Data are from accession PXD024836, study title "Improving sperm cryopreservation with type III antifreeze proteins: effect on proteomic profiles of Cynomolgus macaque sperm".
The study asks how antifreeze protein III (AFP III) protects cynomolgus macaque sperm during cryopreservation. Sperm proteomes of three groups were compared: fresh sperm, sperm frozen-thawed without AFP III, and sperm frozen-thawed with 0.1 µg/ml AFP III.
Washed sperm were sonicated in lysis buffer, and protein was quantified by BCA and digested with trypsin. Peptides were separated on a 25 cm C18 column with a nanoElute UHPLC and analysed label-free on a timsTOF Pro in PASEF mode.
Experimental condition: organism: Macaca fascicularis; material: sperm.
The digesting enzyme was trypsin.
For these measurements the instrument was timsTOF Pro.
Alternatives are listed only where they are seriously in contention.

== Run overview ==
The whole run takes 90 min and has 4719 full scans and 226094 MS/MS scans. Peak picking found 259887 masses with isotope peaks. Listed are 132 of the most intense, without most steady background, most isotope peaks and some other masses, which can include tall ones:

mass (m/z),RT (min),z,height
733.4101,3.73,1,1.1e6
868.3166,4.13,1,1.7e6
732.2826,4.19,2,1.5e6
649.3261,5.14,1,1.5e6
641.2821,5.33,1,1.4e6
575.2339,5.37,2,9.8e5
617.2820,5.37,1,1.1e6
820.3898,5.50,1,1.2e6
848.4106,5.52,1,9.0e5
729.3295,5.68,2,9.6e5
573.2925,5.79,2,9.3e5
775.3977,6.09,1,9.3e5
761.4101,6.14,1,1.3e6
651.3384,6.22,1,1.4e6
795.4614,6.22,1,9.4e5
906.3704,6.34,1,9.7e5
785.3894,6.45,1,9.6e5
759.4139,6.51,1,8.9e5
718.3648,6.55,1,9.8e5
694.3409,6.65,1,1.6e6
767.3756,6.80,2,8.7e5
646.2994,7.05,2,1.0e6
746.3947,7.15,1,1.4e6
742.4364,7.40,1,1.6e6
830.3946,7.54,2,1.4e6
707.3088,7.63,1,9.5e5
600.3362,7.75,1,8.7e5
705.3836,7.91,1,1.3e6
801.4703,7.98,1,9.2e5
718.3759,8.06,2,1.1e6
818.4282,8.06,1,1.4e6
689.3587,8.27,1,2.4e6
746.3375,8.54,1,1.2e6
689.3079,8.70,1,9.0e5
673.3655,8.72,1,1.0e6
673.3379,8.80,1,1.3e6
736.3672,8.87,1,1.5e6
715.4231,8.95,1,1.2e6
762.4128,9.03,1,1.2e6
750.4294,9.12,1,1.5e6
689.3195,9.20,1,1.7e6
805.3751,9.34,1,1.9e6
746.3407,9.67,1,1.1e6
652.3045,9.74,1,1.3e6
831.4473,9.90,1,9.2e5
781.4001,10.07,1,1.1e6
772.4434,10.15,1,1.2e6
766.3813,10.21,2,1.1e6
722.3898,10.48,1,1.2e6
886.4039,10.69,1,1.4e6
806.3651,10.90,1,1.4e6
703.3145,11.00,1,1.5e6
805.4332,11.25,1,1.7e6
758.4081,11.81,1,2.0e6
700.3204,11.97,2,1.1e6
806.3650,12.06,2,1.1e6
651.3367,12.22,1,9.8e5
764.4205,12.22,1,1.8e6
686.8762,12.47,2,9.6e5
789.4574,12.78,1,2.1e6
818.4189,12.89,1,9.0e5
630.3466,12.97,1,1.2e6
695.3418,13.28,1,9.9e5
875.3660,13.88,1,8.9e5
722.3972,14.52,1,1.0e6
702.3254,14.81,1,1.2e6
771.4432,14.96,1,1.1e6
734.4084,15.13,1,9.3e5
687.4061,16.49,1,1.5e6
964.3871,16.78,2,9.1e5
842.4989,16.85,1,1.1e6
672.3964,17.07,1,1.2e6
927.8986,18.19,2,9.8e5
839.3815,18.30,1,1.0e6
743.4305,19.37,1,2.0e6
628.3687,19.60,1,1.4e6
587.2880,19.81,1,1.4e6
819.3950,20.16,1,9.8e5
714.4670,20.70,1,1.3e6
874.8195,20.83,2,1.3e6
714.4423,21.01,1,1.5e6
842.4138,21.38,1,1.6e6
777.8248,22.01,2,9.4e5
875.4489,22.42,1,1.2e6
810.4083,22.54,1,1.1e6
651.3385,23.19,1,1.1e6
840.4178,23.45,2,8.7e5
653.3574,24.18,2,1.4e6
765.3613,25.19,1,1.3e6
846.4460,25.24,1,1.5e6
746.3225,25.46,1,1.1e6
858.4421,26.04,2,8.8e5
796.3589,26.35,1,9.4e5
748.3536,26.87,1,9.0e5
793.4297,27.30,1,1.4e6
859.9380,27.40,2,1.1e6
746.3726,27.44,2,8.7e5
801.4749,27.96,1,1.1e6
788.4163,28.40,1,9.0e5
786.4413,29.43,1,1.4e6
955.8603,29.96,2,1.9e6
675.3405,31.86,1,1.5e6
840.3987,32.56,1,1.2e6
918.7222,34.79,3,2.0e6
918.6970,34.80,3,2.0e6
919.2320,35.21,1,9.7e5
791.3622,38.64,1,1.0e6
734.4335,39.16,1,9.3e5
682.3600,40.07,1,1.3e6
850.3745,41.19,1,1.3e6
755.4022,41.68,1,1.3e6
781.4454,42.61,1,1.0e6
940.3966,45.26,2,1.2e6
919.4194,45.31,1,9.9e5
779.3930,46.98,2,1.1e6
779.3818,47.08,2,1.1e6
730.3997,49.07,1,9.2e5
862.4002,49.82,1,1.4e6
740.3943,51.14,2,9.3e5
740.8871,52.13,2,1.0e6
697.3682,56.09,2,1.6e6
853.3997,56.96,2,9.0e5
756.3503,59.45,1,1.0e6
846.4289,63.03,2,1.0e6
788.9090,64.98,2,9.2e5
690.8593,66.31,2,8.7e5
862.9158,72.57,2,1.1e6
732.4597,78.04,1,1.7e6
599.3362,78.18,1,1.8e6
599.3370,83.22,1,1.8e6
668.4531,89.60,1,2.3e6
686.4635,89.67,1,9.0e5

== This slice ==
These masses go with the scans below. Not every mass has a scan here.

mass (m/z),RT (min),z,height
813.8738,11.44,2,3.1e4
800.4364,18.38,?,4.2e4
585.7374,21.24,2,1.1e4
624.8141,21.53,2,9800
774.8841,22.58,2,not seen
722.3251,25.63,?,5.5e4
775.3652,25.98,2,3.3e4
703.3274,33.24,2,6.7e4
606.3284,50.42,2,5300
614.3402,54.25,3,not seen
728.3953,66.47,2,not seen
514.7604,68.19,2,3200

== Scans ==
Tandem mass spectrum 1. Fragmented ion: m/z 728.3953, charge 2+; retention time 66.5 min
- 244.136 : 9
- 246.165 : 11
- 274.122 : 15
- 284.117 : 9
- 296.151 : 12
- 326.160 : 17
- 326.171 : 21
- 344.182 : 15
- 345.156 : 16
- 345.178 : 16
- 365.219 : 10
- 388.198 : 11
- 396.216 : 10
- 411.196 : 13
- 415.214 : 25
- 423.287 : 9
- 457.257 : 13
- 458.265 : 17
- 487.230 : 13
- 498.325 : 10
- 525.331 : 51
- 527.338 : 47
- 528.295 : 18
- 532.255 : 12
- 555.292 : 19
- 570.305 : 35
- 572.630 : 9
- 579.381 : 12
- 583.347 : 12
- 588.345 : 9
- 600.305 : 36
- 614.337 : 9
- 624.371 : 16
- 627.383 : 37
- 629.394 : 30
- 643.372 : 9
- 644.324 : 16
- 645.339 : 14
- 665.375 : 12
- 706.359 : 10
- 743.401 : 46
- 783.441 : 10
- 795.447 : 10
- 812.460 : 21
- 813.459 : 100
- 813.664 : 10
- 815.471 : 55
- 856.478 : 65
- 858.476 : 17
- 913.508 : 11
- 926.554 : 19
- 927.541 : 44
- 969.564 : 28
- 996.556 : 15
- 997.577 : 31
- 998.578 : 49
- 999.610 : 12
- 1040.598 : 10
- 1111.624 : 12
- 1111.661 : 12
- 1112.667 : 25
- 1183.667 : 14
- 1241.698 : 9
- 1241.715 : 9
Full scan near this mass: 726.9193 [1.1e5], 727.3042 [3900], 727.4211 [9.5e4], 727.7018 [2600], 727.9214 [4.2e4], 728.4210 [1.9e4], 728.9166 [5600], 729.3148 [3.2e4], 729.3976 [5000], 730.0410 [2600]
Matched peaks: {"y8": 856.478, "y7": 743.401, "b6": 600.305, "y9": 969.564, "LT[Dehydrated]E internal": 326.171, "b8": 812.460, "y6": 644.324, "b3": 345.156, "b2": 274.122, "b5": 487.230, "y11": 1111.624, "y10": 1040.598}
Call: C[Carbamidomethyl]LAAALIVLT[Dehydrated]ESGR - doubtful, 35%; or C[Carbamidomethyl]LAAALIVLTES[Dehydrated]GR - doubtful, 30%; or C[Carbamidomethyl]LAAALIVLTE[Dehydrated]SGR - doubtful, 20%
Localization is not certain.

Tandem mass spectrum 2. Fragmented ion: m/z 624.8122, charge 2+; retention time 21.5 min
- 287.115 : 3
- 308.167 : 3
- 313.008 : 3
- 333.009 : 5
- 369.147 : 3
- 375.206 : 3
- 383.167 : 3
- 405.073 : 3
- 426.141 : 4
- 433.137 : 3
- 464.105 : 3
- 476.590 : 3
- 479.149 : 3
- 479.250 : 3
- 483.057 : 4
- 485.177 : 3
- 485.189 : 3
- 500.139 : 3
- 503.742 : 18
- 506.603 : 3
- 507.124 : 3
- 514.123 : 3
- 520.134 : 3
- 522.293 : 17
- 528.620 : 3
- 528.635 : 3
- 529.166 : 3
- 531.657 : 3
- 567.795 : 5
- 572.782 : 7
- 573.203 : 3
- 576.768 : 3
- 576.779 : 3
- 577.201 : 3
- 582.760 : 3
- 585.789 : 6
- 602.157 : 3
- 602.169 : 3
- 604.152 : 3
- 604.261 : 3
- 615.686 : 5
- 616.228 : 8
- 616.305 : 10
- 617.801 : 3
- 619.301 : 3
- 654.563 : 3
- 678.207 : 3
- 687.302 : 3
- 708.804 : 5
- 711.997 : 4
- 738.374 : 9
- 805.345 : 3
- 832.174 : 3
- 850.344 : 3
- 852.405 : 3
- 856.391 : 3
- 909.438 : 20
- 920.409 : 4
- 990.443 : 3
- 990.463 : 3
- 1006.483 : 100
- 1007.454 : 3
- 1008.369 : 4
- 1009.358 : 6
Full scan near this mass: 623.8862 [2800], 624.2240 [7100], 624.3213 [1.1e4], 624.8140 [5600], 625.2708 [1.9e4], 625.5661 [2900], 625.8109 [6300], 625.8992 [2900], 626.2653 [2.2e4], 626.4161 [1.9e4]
Matched peaks: {"y9": 1006.483, "y8": 909.438, "y9++": 503.742, "y4": 522.293, "precursor-NH3++": 616.305, "y6": 738.374, "y10++": 567.795, "PGNTD internal": 485.189, "y7": 852.405, "b8-H2O": 856.391, "y5-H2O": 619.301}
Call: NKPGNTDFSIR - confident, 99%

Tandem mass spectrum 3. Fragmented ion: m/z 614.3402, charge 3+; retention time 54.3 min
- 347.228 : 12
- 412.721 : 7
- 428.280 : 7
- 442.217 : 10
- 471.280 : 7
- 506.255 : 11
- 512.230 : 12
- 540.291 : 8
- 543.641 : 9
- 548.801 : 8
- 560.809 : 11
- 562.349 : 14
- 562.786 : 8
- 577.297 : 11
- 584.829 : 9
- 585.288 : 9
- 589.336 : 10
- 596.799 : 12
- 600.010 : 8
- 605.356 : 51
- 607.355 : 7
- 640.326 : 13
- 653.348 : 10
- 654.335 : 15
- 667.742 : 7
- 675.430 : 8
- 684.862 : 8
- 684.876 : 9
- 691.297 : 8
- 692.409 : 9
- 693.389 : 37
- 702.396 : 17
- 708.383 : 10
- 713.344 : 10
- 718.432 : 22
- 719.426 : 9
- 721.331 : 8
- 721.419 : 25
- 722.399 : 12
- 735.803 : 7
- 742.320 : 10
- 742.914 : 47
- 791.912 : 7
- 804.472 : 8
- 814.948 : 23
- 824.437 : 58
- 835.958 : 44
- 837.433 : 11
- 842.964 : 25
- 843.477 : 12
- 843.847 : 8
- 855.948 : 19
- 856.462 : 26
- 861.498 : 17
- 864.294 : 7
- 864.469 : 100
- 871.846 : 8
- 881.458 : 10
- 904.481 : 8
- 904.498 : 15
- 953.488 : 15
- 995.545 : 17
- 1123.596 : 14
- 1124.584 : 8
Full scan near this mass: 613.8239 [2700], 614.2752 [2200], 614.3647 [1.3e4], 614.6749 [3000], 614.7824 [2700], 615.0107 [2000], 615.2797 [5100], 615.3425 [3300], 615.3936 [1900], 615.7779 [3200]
Matched peaks: {"y15++": 864.469, "b7": 824.437, "y5": 605.356, "y13++": 742.914, "y14++": 835.958, "y12++": 693.389, "y6": 718.432, "y15-NH3++": 855.948, "y8": 904.498, "b10": 1123.596, "y3": 347.228, "PDLGE internal": 512.230, "b12-H2O++": 653.348, "y12-NH3++": 684.876, "b7++": 412.721}
Call: LGWVRPDLGELSK[Carbamyl]VTK - leaning, 70%; or LGWVRPDLGELSKVTK[Carbamyl] - doubtful, 15%
Localization is not certain.

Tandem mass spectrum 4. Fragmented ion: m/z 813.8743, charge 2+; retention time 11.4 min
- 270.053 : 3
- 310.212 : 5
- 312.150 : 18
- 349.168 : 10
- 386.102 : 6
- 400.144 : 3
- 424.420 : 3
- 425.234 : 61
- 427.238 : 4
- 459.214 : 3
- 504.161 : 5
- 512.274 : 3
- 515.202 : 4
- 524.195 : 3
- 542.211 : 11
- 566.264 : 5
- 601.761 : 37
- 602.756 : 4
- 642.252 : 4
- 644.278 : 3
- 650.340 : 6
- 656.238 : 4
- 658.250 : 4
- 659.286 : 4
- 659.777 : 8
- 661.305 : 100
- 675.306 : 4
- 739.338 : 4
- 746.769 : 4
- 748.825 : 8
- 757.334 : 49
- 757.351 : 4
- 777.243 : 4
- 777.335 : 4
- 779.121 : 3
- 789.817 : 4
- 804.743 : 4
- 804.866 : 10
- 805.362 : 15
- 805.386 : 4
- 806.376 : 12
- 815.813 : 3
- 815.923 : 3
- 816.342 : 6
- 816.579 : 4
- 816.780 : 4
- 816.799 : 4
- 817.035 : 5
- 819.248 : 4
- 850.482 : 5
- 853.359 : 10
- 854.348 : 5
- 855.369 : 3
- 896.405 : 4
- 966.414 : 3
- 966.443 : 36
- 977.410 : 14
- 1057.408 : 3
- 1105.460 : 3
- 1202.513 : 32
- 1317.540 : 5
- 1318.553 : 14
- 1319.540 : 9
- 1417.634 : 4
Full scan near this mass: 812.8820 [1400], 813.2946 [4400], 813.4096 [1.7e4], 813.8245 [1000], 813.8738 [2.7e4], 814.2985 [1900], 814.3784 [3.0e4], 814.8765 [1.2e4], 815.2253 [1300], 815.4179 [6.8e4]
Matched peaks: {"y6": 661.305, "b4": 425.234, "y14++": 757.334, "y11++": 601.761, "b9": 966.443, "y11": 1202.513, "PVD internal": 312.150, "precursor-NH3++": 805.362, "y9": 977.410, "PQSND internal": 542.211, "y3": 349.168, "precursor-H2O++": 804.866, "y14-NH3++": 748.825, "b6": 650.340, "b3": 310.212, "y12": 1317.540, "PSQSD internal": 515.202, "y10": 1105.460, "y4-H2O": 459.214, "y6-NH3": 644.278}
Call: IPVDPQSNDPSQSDK - confident, 99%

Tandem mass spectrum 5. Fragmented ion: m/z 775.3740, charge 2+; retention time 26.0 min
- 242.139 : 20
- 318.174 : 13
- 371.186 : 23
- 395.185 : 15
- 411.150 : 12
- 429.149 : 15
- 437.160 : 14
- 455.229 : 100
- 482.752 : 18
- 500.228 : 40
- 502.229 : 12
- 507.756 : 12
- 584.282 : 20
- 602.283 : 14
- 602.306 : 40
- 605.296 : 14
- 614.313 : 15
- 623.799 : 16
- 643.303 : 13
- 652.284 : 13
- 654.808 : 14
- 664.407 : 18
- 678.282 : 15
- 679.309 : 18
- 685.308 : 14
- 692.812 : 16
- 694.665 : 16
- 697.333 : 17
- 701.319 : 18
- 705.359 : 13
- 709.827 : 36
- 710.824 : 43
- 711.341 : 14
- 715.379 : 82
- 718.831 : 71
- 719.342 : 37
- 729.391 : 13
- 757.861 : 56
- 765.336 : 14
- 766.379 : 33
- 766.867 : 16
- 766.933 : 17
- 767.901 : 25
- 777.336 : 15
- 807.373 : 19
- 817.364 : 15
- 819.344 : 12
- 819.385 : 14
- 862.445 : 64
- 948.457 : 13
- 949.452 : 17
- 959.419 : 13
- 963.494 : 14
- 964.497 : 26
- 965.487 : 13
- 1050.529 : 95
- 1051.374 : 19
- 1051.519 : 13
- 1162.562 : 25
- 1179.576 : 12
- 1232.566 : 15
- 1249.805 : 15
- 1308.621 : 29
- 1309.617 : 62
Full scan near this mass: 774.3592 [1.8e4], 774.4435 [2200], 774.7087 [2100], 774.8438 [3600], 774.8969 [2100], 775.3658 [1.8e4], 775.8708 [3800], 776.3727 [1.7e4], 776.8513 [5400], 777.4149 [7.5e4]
Matched peaks: {"y4": 455.229, "y9": 1050.529, "y6": 715.379, "y12++": 718.831, "y7": 862.445, "b4": 500.228, "y5": 602.306, "y12-H2O++": 709.827, "precursor-H2O++": 766.379, "y11": 1308.621, "y10-NH3": 1162.562, "b3": 371.186, "precursor-NH3++": 766.867, "b10": 1232.566, "b7-H2O": 817.364, "y8": 963.494, "y11++": 654.808, "b8": 948.457, "y3": 318.174, "y10": 1179.576}
Call: LQQ[Deamidated]ESTFLFHGNK - fairly confident, 95%

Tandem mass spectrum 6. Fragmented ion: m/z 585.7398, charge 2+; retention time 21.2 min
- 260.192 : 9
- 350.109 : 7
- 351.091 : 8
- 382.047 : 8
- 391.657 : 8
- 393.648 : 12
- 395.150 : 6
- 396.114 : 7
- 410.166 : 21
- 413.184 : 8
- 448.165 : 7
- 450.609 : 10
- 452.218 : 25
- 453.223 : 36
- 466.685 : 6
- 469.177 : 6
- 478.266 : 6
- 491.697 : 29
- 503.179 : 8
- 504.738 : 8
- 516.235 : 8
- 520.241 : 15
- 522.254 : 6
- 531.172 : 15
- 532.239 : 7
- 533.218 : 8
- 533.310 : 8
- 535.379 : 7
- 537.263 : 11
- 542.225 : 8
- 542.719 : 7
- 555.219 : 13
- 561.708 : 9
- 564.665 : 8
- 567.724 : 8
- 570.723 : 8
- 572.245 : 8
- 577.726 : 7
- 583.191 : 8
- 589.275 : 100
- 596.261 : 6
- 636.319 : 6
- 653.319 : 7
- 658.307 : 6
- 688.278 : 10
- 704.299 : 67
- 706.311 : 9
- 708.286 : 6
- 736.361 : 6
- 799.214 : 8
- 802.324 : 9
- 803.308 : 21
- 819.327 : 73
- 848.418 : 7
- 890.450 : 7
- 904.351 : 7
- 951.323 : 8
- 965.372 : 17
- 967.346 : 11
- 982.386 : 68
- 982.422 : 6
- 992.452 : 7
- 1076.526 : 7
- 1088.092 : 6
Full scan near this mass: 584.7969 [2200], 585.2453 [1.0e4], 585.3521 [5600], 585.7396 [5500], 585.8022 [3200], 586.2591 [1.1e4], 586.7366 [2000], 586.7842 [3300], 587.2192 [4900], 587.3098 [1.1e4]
Matched peaks: {"y4": 589.275, "y6": 819.327, "y7": 982.386, "y5": 704.299, "y7++": 491.697, "y3": 452.218, "y6++": 410.166, "YDDH internal": 531.172, "y8++": 542.225, "y4-NH3": 572.245, "y8-H2O++": 533.218}
Call: STYDDHYNR - confident, 99%

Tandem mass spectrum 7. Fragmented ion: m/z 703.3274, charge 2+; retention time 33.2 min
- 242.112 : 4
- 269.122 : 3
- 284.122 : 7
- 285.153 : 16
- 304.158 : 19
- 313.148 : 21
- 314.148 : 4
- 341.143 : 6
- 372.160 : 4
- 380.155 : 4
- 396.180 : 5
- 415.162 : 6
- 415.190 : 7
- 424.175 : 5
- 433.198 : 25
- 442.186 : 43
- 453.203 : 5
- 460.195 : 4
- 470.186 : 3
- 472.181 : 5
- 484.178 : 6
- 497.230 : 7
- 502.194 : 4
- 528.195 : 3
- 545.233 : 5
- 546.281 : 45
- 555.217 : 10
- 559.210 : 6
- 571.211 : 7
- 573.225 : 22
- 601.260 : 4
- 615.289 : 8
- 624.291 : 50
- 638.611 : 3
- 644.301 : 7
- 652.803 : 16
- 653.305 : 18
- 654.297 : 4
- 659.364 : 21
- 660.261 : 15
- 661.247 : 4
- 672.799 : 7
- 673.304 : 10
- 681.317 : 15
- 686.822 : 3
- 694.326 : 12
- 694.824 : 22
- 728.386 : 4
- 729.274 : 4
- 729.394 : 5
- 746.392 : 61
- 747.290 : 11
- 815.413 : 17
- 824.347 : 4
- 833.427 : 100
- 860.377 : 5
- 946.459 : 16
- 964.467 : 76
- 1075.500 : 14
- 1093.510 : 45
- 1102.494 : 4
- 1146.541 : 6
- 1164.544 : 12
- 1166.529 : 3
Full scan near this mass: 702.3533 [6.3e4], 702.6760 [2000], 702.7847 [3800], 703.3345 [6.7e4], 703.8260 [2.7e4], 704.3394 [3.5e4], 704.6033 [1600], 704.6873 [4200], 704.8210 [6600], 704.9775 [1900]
Matched peaks: {"y7": 833.427, "y8": 964.467, "y6": 746.392, "y11++": 624.291, "y9": 1093.510, "y4": 546.281, "b5": 442.186, "y3": 433.198, "b6": 573.225, "precursor-NH3++": 694.824, "y5": 659.364, "b4": 313.148, "y2": 304.158, "y12++ M+1": 653.305, "y7-H2O": 815.413, "y12++": 652.803, "y8-H2O": 946.459, "a4": 285.153, "b7": 660.261, "y9-H2O": 1075.500, "y10": 1164.544, "precursor-H2O++": 694.326, "b8": 747.290, "b6-H2O": 555.217, "y11-H2O++": 615.289, "T[Dehydrated]AE internal": 284.122, "y3-H2O": 415.190, "y12-NH3++": 644.301, "T[Dehydrated]AEM internal": 415.162, "y10-H2O": 1146.541, "GT[Dehydrated]AE internal": 341.143, "a6": 545.233, "b9": 860.377, "b5-H2O": 424.175, "b3": 242.112, "y6-H2O": 728.386, "b11": 1102.494, "b8-H2O": 729.274}
Call: TGT[Dehydrated]AEMSSILEER - leaning, 80%; or T[Dehydrated]GTAEMSSILEER - doubtful, 10%
Localization is not certain.

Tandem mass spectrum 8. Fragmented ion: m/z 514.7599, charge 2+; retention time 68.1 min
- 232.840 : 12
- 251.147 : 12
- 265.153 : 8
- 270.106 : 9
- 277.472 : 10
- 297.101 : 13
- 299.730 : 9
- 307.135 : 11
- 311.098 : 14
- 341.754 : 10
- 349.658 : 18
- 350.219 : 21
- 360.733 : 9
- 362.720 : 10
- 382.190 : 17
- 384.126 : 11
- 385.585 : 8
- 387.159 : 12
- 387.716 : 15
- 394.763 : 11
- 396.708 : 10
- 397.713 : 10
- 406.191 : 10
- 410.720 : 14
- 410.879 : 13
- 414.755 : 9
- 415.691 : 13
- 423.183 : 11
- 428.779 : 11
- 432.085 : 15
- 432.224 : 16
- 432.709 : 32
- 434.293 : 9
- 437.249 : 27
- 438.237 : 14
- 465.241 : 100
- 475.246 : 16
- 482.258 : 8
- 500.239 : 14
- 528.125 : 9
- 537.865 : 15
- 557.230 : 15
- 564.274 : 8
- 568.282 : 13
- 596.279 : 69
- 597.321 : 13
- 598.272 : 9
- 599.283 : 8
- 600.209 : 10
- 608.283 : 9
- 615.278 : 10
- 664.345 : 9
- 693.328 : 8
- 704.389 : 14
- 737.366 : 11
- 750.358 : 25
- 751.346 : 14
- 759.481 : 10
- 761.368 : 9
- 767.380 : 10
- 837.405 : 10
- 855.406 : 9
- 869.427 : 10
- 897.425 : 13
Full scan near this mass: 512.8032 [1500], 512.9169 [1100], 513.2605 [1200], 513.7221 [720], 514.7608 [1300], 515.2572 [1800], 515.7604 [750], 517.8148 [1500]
Matched peaks: {"b4": 465.241, "b5": 596.279, "a4": 437.249, "b7": 750.358, "a5": 568.282, "b8": 897.425, "a8": 869.427, "y5": 564.274, "b6": 693.328}
Call: DVLHMPGFL - fairly confident, 95%

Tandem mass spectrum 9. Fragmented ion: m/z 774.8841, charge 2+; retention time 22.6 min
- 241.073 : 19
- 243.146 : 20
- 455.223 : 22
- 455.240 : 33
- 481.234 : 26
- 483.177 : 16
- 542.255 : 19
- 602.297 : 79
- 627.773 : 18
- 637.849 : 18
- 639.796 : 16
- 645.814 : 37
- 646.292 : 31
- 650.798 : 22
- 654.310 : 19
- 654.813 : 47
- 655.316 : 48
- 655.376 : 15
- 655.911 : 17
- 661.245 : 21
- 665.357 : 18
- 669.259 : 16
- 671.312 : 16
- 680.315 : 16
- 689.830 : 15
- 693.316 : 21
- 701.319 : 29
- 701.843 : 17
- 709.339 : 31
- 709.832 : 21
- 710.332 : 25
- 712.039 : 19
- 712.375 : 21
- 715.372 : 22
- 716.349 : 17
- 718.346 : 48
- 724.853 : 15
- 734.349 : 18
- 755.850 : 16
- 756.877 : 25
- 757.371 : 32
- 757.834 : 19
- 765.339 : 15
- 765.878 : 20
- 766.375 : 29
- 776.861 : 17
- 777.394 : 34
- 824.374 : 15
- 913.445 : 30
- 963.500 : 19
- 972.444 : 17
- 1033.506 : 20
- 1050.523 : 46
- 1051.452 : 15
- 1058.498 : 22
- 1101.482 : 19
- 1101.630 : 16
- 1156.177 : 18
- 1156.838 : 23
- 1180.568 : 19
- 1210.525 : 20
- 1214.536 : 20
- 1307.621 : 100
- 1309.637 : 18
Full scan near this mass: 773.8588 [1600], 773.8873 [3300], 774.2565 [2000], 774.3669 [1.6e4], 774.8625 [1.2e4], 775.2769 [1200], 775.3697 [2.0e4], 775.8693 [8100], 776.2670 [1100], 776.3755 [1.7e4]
Relative to scan 5, the neutral mass is about 0.98 Da lighter. The peaks in common include scan 5's y4, y5, y6, y8 and y9. Shifted by that mass, divided by the ion's charge: scan 5's y11 to 1307.621, y11++ to 654.310, y12++ to 718.346.
Matched peaks: {"y11": 1307.621, "y5": 602.297, "y12++": 718.346, "y9": 1050.523, "y11-NH3++": 645.814, "y4": 455.240, "y12-H2O++": 709.339, "precursor-NH3++": 766.375, "b4-H2O": 481.234, "y12-NH3++ M+1": 710.332, "y6": 715.372, "y12-NH3++": 709.832, "b12-NH3++": 693.316, "y9-NH3": 1033.506, "precursor-H2O++": 765.878, "y11++": 654.310, "y8": 963.500, "b12++": 701.843}
Call: LQQESTFLFHGNK - confident, 99%

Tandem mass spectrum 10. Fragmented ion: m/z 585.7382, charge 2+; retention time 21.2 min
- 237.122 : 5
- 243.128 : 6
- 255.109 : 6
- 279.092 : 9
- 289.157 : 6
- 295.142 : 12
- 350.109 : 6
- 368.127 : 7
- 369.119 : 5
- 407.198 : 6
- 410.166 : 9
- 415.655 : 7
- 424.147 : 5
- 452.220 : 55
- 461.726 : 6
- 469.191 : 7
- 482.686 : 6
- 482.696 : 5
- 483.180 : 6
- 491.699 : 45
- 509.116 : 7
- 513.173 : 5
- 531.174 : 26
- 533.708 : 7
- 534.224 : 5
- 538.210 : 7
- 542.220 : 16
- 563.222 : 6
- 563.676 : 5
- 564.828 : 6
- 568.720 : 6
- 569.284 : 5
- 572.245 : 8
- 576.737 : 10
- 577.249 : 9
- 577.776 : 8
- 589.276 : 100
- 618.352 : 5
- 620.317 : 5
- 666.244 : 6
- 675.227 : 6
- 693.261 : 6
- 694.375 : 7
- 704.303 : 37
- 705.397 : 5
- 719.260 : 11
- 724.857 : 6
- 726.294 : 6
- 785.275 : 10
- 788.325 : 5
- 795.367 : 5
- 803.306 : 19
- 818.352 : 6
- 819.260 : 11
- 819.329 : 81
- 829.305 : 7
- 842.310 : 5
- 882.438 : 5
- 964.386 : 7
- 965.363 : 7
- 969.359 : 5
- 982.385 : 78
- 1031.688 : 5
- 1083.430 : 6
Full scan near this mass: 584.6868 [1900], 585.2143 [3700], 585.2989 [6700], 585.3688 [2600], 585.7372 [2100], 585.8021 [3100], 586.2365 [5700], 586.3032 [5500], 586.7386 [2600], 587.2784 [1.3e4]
The same precursor as scan 6 and at about the same time. The peaks in common include that scan's y3, y4, y5, y6, y6++, y7, y7++ and y8++.
Matched peaks: {"y4": 589.276, "y6": 819.329, "y7": 982.385, "y3": 452.220, "y7++": 491.699, "y5": 704.303, "YDDH internal": 531.174, "y8++": 542.220, "y4++": 295.142, "b6": 719.260, "precursor-H2O++": 576.737, "YD internal": 279.092, "y6++": 410.166, "y4-NH3": 572.245, "y7-H2O": 964.386, "y7-NH3": 965.363, "y8-NH3++": 533.708, "y2": 289.157, "y8": 1083.430, "y7-NH3++": 483.180, "y7-H2O++": 482.696}
Call: STYDDHYNR - confident, 99%

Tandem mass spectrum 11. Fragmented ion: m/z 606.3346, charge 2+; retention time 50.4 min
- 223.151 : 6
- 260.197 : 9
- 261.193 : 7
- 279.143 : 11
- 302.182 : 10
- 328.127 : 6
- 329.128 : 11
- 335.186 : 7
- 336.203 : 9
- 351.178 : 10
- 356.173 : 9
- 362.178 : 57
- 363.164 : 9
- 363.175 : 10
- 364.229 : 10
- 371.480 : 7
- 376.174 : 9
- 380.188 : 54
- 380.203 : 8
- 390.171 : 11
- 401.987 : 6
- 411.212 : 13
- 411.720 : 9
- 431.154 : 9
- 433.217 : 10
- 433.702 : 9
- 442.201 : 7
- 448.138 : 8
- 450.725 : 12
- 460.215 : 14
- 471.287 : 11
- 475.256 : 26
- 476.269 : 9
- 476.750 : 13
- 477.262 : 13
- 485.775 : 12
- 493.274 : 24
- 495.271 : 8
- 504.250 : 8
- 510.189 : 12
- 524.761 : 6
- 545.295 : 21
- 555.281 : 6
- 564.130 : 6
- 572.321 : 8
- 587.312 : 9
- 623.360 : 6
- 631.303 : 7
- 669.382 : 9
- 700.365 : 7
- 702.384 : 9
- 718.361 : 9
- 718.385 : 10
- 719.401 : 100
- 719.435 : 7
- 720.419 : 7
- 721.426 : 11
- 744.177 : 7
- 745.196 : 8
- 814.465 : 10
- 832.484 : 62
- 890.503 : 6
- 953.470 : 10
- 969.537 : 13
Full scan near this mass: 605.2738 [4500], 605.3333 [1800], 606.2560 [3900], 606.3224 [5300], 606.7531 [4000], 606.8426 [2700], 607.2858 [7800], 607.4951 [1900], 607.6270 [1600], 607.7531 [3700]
Matched peaks: {"y6": 719.401, "y7": 832.484, "b3-H2O": 362.178, "b3": 380.188, "b4-H2O": 475.256, "b4": 493.274, "PQFS internal": 460.215, "b8++": 476.750, "y8": 969.537, "y4-NH3": 477.262, "IHL internal": 364.229, "y7-H2O": 814.465, "b6": 718.385, "b6-NH3++": 351.178, "y8-H2O++": 476.269, "y6-NH3": 702.384, "QFS internal": 363.164, "y2": 260.197, "b5-H2O": 572.321, "b6-H2O": 700.365}
Call: EIHLPQFSLK - confident, 99%

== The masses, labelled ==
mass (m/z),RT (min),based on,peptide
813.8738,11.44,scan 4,IPVDPQSNDPSQSDK
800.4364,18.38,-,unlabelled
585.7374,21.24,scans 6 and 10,STYDDHYNR
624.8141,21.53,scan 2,NKPGNTDFSIR
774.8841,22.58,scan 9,LQQESTFLFHGNK
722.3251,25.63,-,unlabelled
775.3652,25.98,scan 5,LQQ[Deamidated]ESTFLFHGNK
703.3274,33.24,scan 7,TGT[Dehydrated]AEMSSILEER (site uncertain)
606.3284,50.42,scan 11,EIHLPQFSLK
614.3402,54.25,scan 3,LGWVRPDLGELSK[Carbamyl]VTK (site uncertain)
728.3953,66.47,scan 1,C[Carbamidomethyl]LAAALIVLT[Dehydrated]ESGR (site uncertain)
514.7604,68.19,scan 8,DVLHMPGFL